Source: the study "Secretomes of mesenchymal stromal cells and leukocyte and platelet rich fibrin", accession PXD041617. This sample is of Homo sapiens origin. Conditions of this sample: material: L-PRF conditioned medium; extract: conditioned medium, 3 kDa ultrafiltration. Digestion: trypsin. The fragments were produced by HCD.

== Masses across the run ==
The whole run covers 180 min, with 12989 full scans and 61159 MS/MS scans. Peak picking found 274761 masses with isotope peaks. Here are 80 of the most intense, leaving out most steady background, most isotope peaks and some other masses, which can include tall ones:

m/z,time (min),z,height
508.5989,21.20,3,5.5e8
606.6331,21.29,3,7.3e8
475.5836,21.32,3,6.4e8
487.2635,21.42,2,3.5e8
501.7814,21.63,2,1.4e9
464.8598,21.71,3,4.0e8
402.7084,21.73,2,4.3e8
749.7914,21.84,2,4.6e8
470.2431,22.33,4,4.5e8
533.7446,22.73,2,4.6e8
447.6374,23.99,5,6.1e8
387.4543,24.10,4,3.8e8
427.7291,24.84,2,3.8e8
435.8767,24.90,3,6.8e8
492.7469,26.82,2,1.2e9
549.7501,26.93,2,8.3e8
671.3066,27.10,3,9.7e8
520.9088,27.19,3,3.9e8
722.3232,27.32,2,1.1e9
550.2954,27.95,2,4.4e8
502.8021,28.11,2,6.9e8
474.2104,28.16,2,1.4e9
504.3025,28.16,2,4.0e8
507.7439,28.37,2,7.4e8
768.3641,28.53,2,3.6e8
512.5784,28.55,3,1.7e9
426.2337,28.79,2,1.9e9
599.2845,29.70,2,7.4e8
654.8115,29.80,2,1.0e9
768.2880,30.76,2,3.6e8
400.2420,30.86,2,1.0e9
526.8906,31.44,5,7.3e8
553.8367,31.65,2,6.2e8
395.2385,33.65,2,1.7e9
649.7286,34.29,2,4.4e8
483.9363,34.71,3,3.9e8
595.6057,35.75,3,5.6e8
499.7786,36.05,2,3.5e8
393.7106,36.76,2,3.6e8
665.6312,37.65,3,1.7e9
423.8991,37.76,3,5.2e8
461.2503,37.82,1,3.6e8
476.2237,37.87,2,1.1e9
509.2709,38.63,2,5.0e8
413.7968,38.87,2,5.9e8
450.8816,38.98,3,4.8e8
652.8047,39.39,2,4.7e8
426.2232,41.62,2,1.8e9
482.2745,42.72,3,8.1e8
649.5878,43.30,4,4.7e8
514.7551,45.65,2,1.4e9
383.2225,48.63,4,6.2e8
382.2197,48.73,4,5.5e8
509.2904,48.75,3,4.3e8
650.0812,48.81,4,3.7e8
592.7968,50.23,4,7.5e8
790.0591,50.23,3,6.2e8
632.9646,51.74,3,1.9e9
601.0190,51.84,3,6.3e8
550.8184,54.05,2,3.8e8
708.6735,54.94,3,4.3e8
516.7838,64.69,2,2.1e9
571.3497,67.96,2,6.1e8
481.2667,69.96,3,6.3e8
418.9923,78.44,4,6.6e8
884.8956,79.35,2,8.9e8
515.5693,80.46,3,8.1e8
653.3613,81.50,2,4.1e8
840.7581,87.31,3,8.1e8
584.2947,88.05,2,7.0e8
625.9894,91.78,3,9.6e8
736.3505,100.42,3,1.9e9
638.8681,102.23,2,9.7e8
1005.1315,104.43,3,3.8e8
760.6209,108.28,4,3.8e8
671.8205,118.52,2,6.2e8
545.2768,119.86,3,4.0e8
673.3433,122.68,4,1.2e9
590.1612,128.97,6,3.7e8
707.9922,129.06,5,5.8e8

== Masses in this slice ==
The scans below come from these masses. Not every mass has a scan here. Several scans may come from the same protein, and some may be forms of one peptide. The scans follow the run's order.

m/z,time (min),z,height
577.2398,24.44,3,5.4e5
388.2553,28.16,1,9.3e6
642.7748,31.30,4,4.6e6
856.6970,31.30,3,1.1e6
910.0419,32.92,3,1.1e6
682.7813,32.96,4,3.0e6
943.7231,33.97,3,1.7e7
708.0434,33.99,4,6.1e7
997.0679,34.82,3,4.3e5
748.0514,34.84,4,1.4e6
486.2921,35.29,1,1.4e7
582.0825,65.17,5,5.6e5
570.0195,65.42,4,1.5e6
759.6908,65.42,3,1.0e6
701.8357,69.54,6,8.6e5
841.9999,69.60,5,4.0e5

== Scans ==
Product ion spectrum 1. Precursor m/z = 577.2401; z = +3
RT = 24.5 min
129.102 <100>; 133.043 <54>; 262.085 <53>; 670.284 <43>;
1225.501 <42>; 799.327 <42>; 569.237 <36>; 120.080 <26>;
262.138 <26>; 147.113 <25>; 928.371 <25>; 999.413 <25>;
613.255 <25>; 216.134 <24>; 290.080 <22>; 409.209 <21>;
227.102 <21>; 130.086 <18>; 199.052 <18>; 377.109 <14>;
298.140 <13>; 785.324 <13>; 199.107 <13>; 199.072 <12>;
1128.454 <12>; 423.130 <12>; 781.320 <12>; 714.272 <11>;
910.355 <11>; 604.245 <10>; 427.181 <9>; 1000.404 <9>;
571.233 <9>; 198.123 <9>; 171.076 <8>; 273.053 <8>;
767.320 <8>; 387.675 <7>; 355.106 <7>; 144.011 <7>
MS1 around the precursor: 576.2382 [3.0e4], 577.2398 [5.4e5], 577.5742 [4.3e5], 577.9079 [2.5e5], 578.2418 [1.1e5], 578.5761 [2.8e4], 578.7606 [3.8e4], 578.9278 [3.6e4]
Ions assigned: 147.113: y1, 262.138: y2, 409.209: y3, 569.237: y4, 670.284: y5, 799.327: y6, 928.371: y7, 999.413: y8, 1128.454: y9, 1225.501: y10, 613.255: y10 2+, 290.080: b2, 377.109: b3, 129.102: y1-H2O, 130.086: y1-NH3, 781.320: y6-H2O, 910.355: y7-H2O, 604.245: y10-H2O 2+, 714.272: b6-NH3, 133.043: a1, 262.085: a2, 571.233: prec-H2O 3+, 198.123: int. SK-H2O, 199.107: int. PE-CO, 216.134: int. SK, 227.102: int. PE, 298.140: int. PEA, 423.130: int. C[Carbamidomethyl]FD, 427.181: int. PEAE, 120.080: imm(F)
Putative IDs:
  C[Carbamidomethyl]ESKPEAEETC[Carbamidomethyl]FDK | confident
Source protein: Fibronectin (FN1, P02751)

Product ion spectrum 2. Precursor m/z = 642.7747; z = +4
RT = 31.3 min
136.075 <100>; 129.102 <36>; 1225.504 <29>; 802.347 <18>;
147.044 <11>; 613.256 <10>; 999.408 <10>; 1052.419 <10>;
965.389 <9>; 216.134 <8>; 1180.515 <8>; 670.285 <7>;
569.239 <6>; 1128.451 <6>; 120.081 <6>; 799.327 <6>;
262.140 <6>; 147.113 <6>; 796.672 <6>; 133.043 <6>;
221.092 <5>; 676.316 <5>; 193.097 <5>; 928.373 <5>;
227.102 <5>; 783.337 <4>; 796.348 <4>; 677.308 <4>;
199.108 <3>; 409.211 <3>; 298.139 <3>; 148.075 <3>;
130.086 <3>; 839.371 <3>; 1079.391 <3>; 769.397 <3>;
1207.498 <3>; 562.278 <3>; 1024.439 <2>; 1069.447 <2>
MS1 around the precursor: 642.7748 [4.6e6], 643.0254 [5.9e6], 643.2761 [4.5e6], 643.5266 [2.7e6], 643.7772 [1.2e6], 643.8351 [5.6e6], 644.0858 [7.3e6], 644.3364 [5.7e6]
Compared with scan 1, the neutral mass is about 838.37 Da heavier. The peaks in common include that scan's y2, y3, y4, y5, y6, y7, y10 and y10 2+. Shifted by that mass: scan 1's b2 to 1128.451 (b10 here).
Ions assigned: 147.113: y1, 262.140: y2, 409.211: y3, 569.239: y4, 670.285: y5, 799.327: y6, 928.373: y7, 1225.504: y10, 613.256: y10 2+, 677.308: y11 2+, 1024.439: y17 2+, 783.337: y20 3+, 802.347: y21 3+, 221.092: b2, 839.371: b8, 999.408: b9, 1128.451: b10, 129.102: y1-H2O, 130.086: y1-NH3, 1207.498: y10-H2O, 193.097: a2, 199.108: int. PE-CO, 216.134: int. SK, 227.102: int. PE, 298.139: int. PEA, 120.081: imm(F), 133.043: imm(C(cam)), 136.075: imm(Y)
Putative IDs:
  YGGSRGFNC[Carbamidomethyl]ESKPEAEETC[Carbamidomethyl]FDK | confident
Source protein: Fibronectin (FN1, P02751)

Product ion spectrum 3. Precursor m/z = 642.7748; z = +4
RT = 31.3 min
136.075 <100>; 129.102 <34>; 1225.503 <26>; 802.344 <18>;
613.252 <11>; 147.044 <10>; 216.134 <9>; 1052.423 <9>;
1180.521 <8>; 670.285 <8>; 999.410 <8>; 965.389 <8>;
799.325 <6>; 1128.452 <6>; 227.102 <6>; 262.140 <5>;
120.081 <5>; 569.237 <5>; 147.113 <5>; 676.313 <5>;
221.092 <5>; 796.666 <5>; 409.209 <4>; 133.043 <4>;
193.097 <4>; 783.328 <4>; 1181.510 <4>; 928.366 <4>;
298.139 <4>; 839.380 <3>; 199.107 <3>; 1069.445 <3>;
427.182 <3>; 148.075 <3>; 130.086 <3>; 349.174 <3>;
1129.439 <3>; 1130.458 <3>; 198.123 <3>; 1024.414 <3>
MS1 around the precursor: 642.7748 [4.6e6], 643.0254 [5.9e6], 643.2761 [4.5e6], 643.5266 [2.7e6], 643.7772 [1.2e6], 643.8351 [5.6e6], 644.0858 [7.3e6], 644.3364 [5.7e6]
The same precursor as scan 2 and at about the same time. Shared peaks include that scan's y4, y5, y6, y7, y10, y10 2+, y20 3+ and y21 3+.
Ions assigned: 147.113: y1, 262.140: y2, 409.209: y3, 569.237: y4, 670.285: y5, 799.325: y6, 928.366: y7, 1225.503: y10, 613.252: y10 2+, 1024.414: y17 2+, 783.328: y20 3+, 802.344: y21 3+, 221.092: b2, 839.380: b8, 999.410: b9, 1128.452: b10, 129.102: y1-H2O, 130.086: y1-NH3, 193.097: a2, 198.123: int. SK-H2O, 199.107: int. PE-CO, 216.134: int. SK, 227.102: int. PE, 298.139: int. PEA, 427.182: int. PEAE, 120.081: imm(F), 133.043: imm(C(cam)), 136.075: imm(Y)
Putative IDs:
  YGGSRGFNC[Carbamidomethyl]ESKPEAEETC[Carbamidomethyl]FDK | confident
Source protein: Fibronectin (FN1, P02751)

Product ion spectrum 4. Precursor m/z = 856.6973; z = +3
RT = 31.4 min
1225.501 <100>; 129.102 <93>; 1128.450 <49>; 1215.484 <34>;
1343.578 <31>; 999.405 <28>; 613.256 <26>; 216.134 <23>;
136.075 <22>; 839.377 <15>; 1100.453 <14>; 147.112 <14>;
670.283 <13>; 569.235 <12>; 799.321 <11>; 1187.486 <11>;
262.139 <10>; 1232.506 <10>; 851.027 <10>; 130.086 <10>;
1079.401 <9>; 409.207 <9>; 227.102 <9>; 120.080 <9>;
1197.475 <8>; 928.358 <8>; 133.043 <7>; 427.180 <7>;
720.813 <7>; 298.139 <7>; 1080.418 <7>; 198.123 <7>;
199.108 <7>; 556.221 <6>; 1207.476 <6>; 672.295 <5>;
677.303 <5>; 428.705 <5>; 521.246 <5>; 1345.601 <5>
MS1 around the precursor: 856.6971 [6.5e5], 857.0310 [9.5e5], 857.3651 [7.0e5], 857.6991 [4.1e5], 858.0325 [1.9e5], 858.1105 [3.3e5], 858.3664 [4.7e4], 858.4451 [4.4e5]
The same neutral mass as scan 3, at another charge and at about the same time. Shared peaks include scan 3's y2, y3, y4, y5, y6, y7, y10 and y10 2+.
Ions assigned: 147.112: y1, 262.139: y2, 409.207: y3, 569.235: y4, 670.283: y5, 799.321: y6, 928.358: y7, 1225.501: y10, 613.256: y10 2+, 677.303: y11 2+, 521.246: b5, 839.377: b8, 999.405: b9, 1128.450: b10, 1215.484: b11, 1343.578: b12, 672.295: b12 2+, 720.813: b13 2+, 129.102: y1-H2O, 130.086: y1-NH3, 1207.476: y10-H2O, 556.221: b10-NH3 2+, 1197.475: b11-H2O, 1100.453: a10, 1187.486: a11, 851.027: prec-NH3 3+, 198.123: int. SK-H2O, 199.108: int. PE-CO, 216.134: int. SK, 227.102: int. PE, 298.139: int. PEA, 427.180: int. PEAE, 120.080: imm(F), 133.043: imm(C(cam)), 136.075: imm(Y)
Putative IDs:
  YGGSRGFNC[Carbamidomethyl]ESKPEAEETC[Carbamidomethyl]FDK | confident
Source protein: Fibronectin (FN1, P02751)

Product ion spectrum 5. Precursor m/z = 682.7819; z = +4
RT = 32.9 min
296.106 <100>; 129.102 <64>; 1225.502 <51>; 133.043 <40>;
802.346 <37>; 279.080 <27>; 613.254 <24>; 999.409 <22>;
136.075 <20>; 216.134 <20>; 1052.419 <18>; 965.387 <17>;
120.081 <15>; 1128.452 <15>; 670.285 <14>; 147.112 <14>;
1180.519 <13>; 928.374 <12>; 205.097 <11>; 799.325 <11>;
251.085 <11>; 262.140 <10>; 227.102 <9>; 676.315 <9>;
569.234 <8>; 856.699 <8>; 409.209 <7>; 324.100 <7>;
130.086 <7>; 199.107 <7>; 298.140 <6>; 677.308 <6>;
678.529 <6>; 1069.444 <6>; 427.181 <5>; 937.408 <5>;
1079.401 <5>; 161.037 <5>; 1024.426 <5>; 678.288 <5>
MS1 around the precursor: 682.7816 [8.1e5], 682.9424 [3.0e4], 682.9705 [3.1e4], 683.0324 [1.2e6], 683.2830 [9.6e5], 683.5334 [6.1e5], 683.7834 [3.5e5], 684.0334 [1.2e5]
Against scan 3, this peptide measures about 160.03 Da heavier. The peaks in common include that scan's y4, y5, y6, y7, y10, y10 2+, y17 2+ and y21 3+. Shifted by that mass: scan 3's b8 to 999.409 (b9 here).
Ions assigned: 147.112: y1, 262.140: y2, 409.209: y3, 569.234: y4, 670.285: y5, 799.325: y6, 928.374: y7, 1128.452: y9, 1225.502: y10, 613.254: y10 2+, 677.308: y11 2+, 1024.426: y17 2+, 802.346: y21 3+, 856.699: y22 3+, 324.100: b2, 999.409: b9, 965.387: b17 2+, 129.102: y1-H2O, 130.086: y1-NH3, 133.043: a1, 296.106: a2, 678.288: prec-H2O 4+, 678.529: prec-NH3 4+, 199.107: int. PE-CO, 205.097: int. GF, 216.134: int. SK, 227.102: int. PE, 298.140: int. PEA, 427.181: int. PEAE, 120.081: imm(F), 136.075: imm(Y)
Putative IDs:
  C[Carbamidomethyl]YGGSRGFNC[Carbamidomethyl]ESKPEAEETC[Carbamidomethyl]FDK | confident
Source protein: Fibronectin (FN1, P02751)

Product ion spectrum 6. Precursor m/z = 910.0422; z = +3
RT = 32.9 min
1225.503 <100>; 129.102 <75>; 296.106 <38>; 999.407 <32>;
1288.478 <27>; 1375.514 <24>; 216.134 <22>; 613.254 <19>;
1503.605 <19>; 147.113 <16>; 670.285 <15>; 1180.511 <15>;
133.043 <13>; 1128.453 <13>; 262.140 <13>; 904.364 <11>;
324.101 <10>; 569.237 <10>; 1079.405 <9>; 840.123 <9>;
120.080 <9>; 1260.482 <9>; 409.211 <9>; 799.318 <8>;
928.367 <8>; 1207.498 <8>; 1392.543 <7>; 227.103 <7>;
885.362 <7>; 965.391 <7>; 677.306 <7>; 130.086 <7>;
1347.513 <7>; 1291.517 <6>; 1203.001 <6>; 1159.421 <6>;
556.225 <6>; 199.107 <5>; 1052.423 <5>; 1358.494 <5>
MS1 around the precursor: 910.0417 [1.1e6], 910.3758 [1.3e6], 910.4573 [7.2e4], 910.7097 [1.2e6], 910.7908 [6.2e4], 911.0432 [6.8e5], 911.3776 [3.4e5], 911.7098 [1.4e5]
Same neutral mass as scan 5, at another charge and at about the same time. Recurring here: that scan's y4, y5, y6, y7, y9, y10, y10 2+ and y11 2+.
Ions assigned: 147.113: y1, 262.140: y2, 409.211: y3, 569.237: y4, 670.285: y5, 799.318: y6, 928.367: y7, 1128.453: y9, 1225.503: y10, 613.254: y10 2+, 677.306: y11 2+, 1203.001: y21 2+, 324.101: b2, 885.362: b8, 999.407: b9, 1159.421: b10, 1288.478: b11, 1375.514: b12, 1503.605: b13, 965.391: b17 2+, 1291.517: b22 2+, 129.102: y1-H2O, 130.086: y1-NH3, 1207.498: y10-H2O, 1358.494: b12-NH3, 133.043: a1, 296.106: a2, 1260.482: a11, 1347.513: a12, 904.364: prec-NH3 3+, 199.107: int. PE-CO, 216.134: int. SK, 227.103: int. PE, 556.225: int. PEAEE, 120.080: imm(F)
Putative IDs:
  C[Carbamidomethyl]YGGSRGFNC[Carbamidomethyl]ESKPEAEETC[Carbamidomethyl]FDK | confident
Source protein: Fibronectin (FN1, P02751)

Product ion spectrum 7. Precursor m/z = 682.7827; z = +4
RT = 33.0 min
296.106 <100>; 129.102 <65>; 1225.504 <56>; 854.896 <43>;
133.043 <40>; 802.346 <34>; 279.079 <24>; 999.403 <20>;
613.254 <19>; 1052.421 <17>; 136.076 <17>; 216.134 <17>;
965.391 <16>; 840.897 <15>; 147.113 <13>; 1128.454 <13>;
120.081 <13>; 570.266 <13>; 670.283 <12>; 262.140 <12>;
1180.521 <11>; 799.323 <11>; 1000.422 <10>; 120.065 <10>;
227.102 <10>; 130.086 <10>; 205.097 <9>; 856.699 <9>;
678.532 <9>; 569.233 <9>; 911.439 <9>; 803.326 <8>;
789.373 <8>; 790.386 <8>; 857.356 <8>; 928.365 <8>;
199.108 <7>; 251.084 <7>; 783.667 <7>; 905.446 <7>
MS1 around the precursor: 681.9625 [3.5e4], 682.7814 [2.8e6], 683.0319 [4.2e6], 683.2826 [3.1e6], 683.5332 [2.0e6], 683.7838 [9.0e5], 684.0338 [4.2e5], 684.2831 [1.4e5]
Same neutral mass as scan 6, in a different charge state and at about the same time. The peaks in common include that scan's y2, y4, y5, y6, y7, y9, y10 and y10 2+.
Ions assigned: 147.113: y1, 262.140: y2, 569.233: y4, 670.283: y5, 799.323: y6, 928.365: y7, 1128.454: y9, 1225.504: y10, 613.254: y10 2+, 802.346: y21 3+, 856.699: y22 3+, 999.403: b9, 965.391: b17 2+, 129.102: y1-H2O, 130.086: y1-NH3, 133.043: a1, 296.106: a2, 678.532: prec-NH3 4+, 199.108: int. PE-CO, 205.097: int. GF, 216.134: int. SK, 227.102: int. PE, 120.081: imm(F), 136.076: imm(Y)
Putative IDs:
  C[Carbamidomethyl]YGGSRGFNC[Carbamidomethyl]ESKPEAEETC[Carbamidomethyl]FDK | confident
Source protein: Fibronectin (FN1, P02751)

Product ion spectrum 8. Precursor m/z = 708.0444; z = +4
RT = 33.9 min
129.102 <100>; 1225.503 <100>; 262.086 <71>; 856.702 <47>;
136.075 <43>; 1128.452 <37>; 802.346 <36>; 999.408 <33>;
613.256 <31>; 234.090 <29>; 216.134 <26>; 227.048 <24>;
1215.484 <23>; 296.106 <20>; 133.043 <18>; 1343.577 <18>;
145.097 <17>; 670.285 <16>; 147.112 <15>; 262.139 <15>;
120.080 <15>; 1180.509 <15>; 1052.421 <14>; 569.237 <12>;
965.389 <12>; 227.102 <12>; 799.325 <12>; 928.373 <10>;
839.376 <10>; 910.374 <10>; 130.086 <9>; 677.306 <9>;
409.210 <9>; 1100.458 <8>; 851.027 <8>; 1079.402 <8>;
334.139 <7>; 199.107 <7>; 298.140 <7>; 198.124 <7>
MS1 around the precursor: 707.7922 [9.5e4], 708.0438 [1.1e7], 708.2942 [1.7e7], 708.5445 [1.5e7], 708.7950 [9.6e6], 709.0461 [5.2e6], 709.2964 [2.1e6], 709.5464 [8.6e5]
Relative to scan 6, this peptide measures about 101.04 Da heavier. Recurring here: scan 6's y4, y5, y6, y7, y9, y10, y10 2+ and y11 2+. Moved by the same mass: that scan's b9 to 1100.458 (b10 here).
Ions assigned: 147.112: y1, 262.139: y2, 409.210: y3, 569.237: y4, 670.285: y5, 799.325: y6, 928.373: y7, 999.408: y8, 1128.452: y9, 1225.503: y10, 613.256: y10 2+, 677.306: y11 2+, 802.346: y21 3+, 856.702: y22 3+, 262.086: b2, 1100.458: b10, 129.102: y1-H2O, 130.086: y1-NH3, 234.090: a2, 198.124: int. SK-H2O, 199.107: int. PE-CO, 216.134: int. SK, 227.102: int. PE, 298.140: int. PEA, 120.080: imm(F), 133.043: imm(C(cam)), 136.075: imm(Y)
Putative IDs:
  TC[Carbamidomethyl]YGGSRGFNC[Carbamidomethyl]ESKPEAEETC[Carbamidomethyl]FDK | confident
Source protein: Fibronectin (FN1, P02751)

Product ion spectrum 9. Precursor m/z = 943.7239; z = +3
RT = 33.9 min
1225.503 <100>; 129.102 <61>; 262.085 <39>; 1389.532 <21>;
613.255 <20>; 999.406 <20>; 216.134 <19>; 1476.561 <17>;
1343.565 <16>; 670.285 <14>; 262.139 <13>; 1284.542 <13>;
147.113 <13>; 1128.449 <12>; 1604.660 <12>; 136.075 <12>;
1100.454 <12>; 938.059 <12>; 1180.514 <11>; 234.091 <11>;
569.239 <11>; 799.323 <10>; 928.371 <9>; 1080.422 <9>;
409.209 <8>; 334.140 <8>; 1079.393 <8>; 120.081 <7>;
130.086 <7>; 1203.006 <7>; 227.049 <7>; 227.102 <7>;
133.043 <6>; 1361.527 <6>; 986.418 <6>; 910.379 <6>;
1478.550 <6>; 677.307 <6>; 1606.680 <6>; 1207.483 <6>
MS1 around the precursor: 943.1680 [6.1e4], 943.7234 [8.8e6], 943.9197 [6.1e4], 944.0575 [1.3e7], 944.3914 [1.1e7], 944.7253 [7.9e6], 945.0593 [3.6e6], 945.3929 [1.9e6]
Same neutral mass as scan 8, in a different charge state and at about the same time. The peaks in common include that scan's y5, y6, y7, y8, y9, y10, y10 2+ and y11 2+.
Ions assigned: 147.113: y1, 262.139: y2, 409.209: y3, 569.239: y4, 670.285: y5, 799.323: y6, 928.371: y7, 999.406: y8, 1128.449: y9, 1225.503: y10, 613.255: y10 2+, 677.307: y11 2+, 1203.006: y21 2+, 1284.542: y22 2+, 262.085: b2, 986.418: b9, 1100.454: b10, 1389.532: b12, 1476.561: b13, 1604.660: b14, 129.102: y1-H2O, 130.086: y1-NH3, 1207.483: y10-H2O, 234.091: a2, 1361.527: a12, 216.134: int. SK, 227.102: int. PE, 120.081: imm(F), 133.043: imm(C(cam)), 136.075: imm(Y)
Putative IDs:
  TC[Carbamidomethyl]YGGSRGFNC[Carbamidomethyl]ESKPEAEETC[Carbamidomethyl]FDK | confident
Source protein: Fibronectin (FN1, P02751)

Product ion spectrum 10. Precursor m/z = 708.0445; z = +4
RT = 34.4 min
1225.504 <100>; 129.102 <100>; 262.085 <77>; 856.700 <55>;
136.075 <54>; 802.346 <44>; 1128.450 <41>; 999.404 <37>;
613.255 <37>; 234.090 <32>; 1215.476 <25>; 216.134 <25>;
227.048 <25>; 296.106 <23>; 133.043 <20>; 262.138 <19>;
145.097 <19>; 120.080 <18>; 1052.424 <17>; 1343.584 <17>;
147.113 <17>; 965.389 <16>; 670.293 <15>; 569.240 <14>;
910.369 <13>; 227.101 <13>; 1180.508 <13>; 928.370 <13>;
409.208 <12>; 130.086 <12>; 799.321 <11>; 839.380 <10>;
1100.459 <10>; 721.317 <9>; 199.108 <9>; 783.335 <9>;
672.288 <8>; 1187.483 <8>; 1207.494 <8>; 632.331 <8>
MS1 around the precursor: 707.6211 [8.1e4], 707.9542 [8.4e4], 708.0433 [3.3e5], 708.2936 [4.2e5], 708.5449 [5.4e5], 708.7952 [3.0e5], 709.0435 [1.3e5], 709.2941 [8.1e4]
Same precursor as scan 8. The peaks in common include that scan's y6, y7, y8, y9, y10, y10 2+, y21 3+ and y22 3+.
Ions assigned: 147.113: y1, 262.138: y2, 409.208: y3, 569.240: y4, 670.293: y5, 799.321: y6, 928.370: y7, 999.404: y8, 1128.450: y9, 1225.504: y10, 613.255: y10 2+, 783.335: y20 3+, 802.346: y21 3+, 856.700: y22 3+, 262.085: b2, 1100.459: b10, 129.102: y1-H2O, 130.086: y1-NH3, 910.369: y7-H2O, 1207.494: y10-H2O, 234.090: a2, 199.108: int. PE-CO, 216.134: int. SK, 227.101: int. PE, 120.080: imm(F), 133.043: imm(C(cam)), 136.075: imm(Y)
Putative IDs:
  TC[Carbamidomethyl]YGGSRGFNC[Carbamidomethyl]ESKPEAEETC[Carbamidomethyl]FDK | confident
Source protein: Fibronectin (FN1, P02751)

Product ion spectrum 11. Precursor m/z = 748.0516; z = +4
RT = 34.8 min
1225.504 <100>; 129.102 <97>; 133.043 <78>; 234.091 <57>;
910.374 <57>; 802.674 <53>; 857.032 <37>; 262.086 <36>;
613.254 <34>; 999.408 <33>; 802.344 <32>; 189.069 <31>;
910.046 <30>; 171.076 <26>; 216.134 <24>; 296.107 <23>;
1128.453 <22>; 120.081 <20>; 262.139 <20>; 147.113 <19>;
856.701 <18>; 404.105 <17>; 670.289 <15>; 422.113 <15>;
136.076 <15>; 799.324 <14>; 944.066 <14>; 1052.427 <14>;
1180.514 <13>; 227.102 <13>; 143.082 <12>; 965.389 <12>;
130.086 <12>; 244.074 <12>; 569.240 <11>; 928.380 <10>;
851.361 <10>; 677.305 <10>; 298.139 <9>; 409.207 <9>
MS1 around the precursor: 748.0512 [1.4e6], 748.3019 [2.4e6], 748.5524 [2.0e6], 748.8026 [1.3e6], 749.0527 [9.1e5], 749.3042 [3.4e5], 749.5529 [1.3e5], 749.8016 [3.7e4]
Compared with scan 9, this peptide measures about 160.03 Da heavier. Recurring here: scan 9's y5, y6, y7, y8, y9, y10, y10 2+ and y11 2+. Moved by the same mass: that scan's b2 to 422.113 (b3 here).
Ions assigned: 147.113: y1, 262.139: y2, 409.207: y3, 569.240: y4, 670.289: y5, 799.324: y6, 928.380: y7, 999.408: y8, 1128.453: y9, 1225.504: y10, 613.254: y10 2+, 677.305: y11 2+, 802.344: y21 3+, 856.701: y22 3+, 910.046: y23 3+, 262.086: b2, 422.113: b3, 129.102: y1-H2O, 130.086: y1-NH3, 910.374: y7-H2O, 244.074: b2-H2O, 404.105: b3-H2O, 133.043: a1, 234.091: a2, 216.134: int. SK, 227.102: int. PE, 298.139: int. PEA, 120.081: imm(F), 136.076: imm(Y), 802.674: y21 3+ isotope, 857.032: y22 3+ isotope
Putative IDs:
  C[Carbamidomethyl]TC[Carbamidomethyl]YGGSRGFNC[Carbamidomethyl]ESKPEAEETC[Carbamidomethyl]FDK | confident
Source protein: Fibronectin (FN1, P02751)

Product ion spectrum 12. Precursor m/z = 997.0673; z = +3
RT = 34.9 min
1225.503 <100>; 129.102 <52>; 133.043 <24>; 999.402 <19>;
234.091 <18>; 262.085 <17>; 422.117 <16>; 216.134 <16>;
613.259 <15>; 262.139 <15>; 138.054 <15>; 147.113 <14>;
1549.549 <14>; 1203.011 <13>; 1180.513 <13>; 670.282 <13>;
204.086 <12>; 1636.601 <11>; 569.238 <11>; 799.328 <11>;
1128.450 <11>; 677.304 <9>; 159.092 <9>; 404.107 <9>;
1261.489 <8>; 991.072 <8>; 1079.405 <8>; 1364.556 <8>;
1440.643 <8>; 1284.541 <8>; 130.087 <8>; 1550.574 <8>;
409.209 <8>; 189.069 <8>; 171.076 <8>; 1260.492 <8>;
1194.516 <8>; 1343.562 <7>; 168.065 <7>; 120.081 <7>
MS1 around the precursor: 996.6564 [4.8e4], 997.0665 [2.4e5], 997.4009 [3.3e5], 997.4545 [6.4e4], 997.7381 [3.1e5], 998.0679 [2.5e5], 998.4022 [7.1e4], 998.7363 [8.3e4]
Same neutral mass as scan 11, in a different charge state and at about the same time. The peaks in common include scan 11's y4, y5, y6, y8, y9, y10, y10 2+ and y11 2+.
Ions assigned: 147.113: y1, 262.139: y2, 409.209: y3, 569.238: y4, 670.282: y5, 799.328: y6, 999.402: y8, 1128.450: y9, 1225.503: y10, 613.259: y10 2+, 677.304: y11 2+, 1440.643: y12, 1203.011: y21 2+, 1284.541: y22 2+, 262.085: b2, 422.117: b3, 1260.492: b11, 1549.549: b13, 1636.601: b14, 129.102: y1-H2O, 130.087: y1-NH3, 404.107: b3-H2O, 133.043: a1, 234.091: a2, 991.072: prec-H2O 3+, 216.134: int. SK, 120.081: imm(F), 1261.489: b11 isotope
Putative IDs:
  C[Carbamidomethyl]TC[Carbamidomethyl]YGGSRGFNC[Carbamidomethyl]ESKPEAEETC[Carbamidomethyl]FDK | confident
Source protein: Fibronectin (FN1, P02751)

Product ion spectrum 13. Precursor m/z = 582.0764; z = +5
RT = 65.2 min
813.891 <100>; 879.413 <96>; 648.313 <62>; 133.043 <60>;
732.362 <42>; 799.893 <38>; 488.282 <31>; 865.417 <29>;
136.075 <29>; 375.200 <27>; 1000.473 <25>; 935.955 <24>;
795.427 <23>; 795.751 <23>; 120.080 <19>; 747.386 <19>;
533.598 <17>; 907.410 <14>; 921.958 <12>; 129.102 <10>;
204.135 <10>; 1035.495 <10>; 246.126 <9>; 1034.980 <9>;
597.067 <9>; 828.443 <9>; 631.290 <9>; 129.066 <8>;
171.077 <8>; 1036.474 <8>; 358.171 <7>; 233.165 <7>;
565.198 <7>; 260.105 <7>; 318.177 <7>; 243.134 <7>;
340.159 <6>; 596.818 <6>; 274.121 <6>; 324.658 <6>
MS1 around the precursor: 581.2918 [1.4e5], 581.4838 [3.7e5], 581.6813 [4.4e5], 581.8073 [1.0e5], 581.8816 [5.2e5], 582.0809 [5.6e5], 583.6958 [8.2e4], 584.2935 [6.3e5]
Ions assigned: 204.135: y2, 318.177: y3, 375.200: y4, 488.282: y5, 648.313: y6, 324.658: y6 2+, 747.386: y7, 907.410: y8, 732.362: b13 2+, 813.891: b14 2+, 879.413: b15 2+, 935.955: b16 2+, 1000.473: b17 2+, 129.102: y1-H2O, 358.171: y4-NH3, 631.290: y6-NH3, 243.134: int. LE, 246.126: int. C[Carbamidomethyl]L-CO, 260.105: int. C[Carbamidomethyl]V, 274.121: int. C[Carbamidomethyl]L, 133.043: imm(C(cam)), 136.075: imm(Y)
Putative IDs:
  IGDTWRRPHETGGYMLEC[Carbamidomethyl]VC[Carbamidomethyl]LGNGK | probable
Source protein: Fibronectin (FN1, P02751)

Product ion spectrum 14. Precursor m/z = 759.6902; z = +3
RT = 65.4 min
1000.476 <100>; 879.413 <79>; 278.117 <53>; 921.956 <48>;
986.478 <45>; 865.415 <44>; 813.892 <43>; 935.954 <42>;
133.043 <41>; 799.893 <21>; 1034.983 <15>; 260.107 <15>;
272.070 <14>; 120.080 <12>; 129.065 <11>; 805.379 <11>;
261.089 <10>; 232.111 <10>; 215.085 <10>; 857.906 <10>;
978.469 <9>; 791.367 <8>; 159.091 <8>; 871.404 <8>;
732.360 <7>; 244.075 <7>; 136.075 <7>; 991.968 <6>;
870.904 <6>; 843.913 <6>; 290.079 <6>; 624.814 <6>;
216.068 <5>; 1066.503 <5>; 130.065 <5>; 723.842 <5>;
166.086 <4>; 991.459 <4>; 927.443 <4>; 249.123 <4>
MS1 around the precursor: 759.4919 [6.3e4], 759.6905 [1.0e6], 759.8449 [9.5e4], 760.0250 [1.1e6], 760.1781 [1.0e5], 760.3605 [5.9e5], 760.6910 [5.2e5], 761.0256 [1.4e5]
Compared with scan 13, this peptide measures about 629.30 Da lighter. The peaks in common include scan 13's b13 2+, b14 2+, b15 2+, b16 2+ and b17 2+. Moved by the same mass: that scan's y8 to 278.117 (y2 here).
Ions assigned: 278.117: y2, 624.814: b10 2+, 732.360: b13 2+, 813.892: b14 2+, 879.413: b15 2+, 935.954: b16 2+, 1000.476: b17 2+, 260.107: y2-H2O, 723.842: b13-NH3 2+, 805.379: b14-NH3 2+, 870.904: b15-NH3 2+, 927.443: b16-NH3 2+, 991.968: b17-NH3 2+, 272.070: int. EC[Carbamidomethyl]-H2O, 290.079: int. EC[Carbamidomethyl], 133.043: imm(C(cam)), 136.075: imm(Y), 159.091: imm(W), 871.404: b15-NH3 2+ isotope
Putative IDs:
  IGDTWRRPHETGGYMLEC[Carbamidomethyl]V | probable
Source protein: Fibronectin (FN1, P02751)

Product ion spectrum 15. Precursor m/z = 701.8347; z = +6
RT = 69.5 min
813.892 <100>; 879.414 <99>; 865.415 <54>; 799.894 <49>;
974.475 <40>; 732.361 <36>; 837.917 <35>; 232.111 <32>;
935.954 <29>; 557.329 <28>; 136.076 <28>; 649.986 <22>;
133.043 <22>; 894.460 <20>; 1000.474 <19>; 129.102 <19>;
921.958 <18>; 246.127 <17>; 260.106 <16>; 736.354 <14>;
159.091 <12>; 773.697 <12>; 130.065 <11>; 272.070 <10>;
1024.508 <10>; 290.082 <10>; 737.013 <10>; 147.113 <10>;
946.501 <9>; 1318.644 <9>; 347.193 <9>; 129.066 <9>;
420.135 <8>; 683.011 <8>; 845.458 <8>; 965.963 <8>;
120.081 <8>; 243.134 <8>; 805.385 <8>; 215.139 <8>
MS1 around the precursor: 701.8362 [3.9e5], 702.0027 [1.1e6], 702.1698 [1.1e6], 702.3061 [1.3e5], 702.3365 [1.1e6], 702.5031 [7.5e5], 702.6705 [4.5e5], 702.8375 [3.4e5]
Against scan 13, this peptide measures about 1299.62 Da heavier. Recurring here: that scan's b13 2+, b14 2+, b15 2+, b16 2+ and b17 2+. Moved by the same mass, divided by the ion's charge: scan 13's y6 2+ to 974.475 (y17 2+ here).
Ions assigned: 147.113: y1, 347.193: y3, 557.329: y5, 845.458: y7, 946.501: y8, 1318.644: y11, 837.917: y15 2+, 894.460: y16 2+, 974.475: y17 2+, 649.986: y17 3+, 683.011: y18 3+, 736.354: y19 3+, 732.361: b13 2+, 813.892: b14 2+, 879.414: b15 2+, 935.954: b16 2+, 1000.474: b17 2+, 129.102: y1-H2O, 965.963: y17-NH3 2+, 805.385: b14-NH3 2+, 215.139: int. LE-CO, 232.111: int. C[Carbamidomethyl]V-CO, 243.134: int. LE, 260.106: int. C[Carbamidomethyl]V, 272.070: int. EC[Carbamidomethyl]-H2O, 290.082: int. EC[Carbamidomethyl], 420.135: int. C[Carbamidomethyl]VC[Carbamidomethyl], 133.043: imm(C(cam)), 136.076: imm(Y), 159.091: imm(W)
Putative IDs:
  IGDTWRRPHETGGYMLEC[Carbamidomethyl]VC[Carbamidomethyl]LGNGKGEWTC[Carbamidomethyl]KPIAEK | probable
Source protein: Fibronectin (FN1, P02751)

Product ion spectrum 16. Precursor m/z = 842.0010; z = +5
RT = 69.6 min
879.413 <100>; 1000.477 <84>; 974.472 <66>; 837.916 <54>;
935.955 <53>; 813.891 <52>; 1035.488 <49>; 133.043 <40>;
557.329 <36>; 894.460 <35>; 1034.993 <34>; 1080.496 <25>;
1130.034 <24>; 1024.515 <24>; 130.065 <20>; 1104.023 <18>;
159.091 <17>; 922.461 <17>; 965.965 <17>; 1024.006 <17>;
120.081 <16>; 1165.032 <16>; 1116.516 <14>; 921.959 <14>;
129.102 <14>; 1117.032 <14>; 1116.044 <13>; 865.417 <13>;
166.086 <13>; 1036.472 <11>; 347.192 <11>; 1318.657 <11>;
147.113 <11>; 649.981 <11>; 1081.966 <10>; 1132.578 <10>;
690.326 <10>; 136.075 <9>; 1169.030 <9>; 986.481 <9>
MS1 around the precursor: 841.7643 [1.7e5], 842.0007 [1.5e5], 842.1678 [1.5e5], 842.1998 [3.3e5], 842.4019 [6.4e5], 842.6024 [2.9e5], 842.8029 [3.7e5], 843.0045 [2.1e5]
The same neutral mass as scan 15, at another charge and at about the same time. The peaks in common include that scan's y1, y3, y5, y11, y15 2+, y16 2+, y17 2+ and y17 3+.
Ions assigned: 147.113: y1, 347.192: y3, 557.329: y5, 1132.578: y9, 1318.657: y11, 837.916: y15 2+, 894.460: y16 2+, 974.472: y17 2+, 649.981: y17 3+, 1024.006: y18 2+, 1104.023: y19 2+, 813.891: b14 2+, 879.413: b15 2+, 935.955: b16 2+, 1000.477: b17 2+, 1080.496: b18 2+, 1130.034: b19 2+, 129.102: y1-H2O, 965.965: y17-NH3 2+, 133.043: imm(C(cam)), 136.075: imm(Y), 159.091: imm(W), 1024.515: y18 2+ isotope
Putative IDs:
  IGDTWRRPHETGGYMLEC[Carbamidomethyl]VC[Carbamidomethyl]LGNGKGEWTC[Carbamidomethyl]KPIAEK | probable
Source protein: Fibronectin (FN1, P02751)

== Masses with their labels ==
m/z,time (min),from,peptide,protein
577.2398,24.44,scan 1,C[Carbamidomethyl]ESKPEAEETC[Carbamidomethyl]FDK,FN1
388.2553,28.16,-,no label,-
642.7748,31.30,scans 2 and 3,YGGSRGFNC[Carbamidomethyl]ESKPEAEETC[Carbamidomethyl]FDK,FN1
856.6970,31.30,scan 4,YGGSRGFNC[Carbamidomethyl]ESKPEAEETC[Carbamidomethyl]FDK,FN1
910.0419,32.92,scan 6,C[Carbamidomethyl]YGGSRGFNC[Carbamidomethyl]ESKPEAEETC[Carbamidomethyl]FDK,FN1
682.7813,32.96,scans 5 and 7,C[Carbamidomethyl]YGGSRGFNC[Carbamidomethyl]ESKPEAEETC[Carbamidomethyl]FDK,FN1
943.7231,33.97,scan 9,TC[Carbamidomethyl]YGGSRGFNC[Carbamidomethyl]ESKPEAEETC[Carbamidomethyl]FDK,FN1
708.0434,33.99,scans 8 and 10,TC[Carbamidomethyl]YGGSRGFNC[Carbamidomethyl]ESKPEAEETC[Carbamidomethyl]FDK,FN1
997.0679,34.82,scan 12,C[Carbamidomethyl]TC[Carbamidomethyl]YGGSRGFNC[Carbamidomethyl]ESKPEAEETC[Carbamidomethyl]FDK,FN1
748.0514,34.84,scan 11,C[Carbamidomethyl]TC[Carbamidomethyl]YGGSRGFNC[Carbamidomethyl]ESKPEAEETC[Carbamidomethyl]FDK,FN1
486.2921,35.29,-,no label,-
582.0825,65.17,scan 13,IGDTWRRPHETGGYMLEC[Carbamidomethyl]VC[Carbamidomethyl]LGNGK,FN1
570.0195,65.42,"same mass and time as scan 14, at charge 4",IGDTWRRPHETGGYMLEC[Carbamidomethyl]V,FN1
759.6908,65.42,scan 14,IGDTWRRPHETGGYMLEC[Carbamidomethyl]V,FN1
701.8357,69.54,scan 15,IGDTWRRPHETGGYMLEC[Carbamidomethyl]VC[Carbamidomethyl]LGNGKGEWTC[Carbamidomethyl]KPIAEK,FN1
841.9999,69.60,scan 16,IGDTWRRPHETGGYMLEC[Carbamidomethyl]VC[Carbamidomethyl]LGNGKGEWTC[Carbamidomethyl]KPIAEK,FN1

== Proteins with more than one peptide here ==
- Scans 1, 2, 3, 4, 5, 6, 7, 8, 9, 10, 11, 12, 13, 14, 15 and 16: 8 peptides of Fibronectin (FN1, P02751). These scans cover residues 76-100 and 150-185 of its 2477 residues.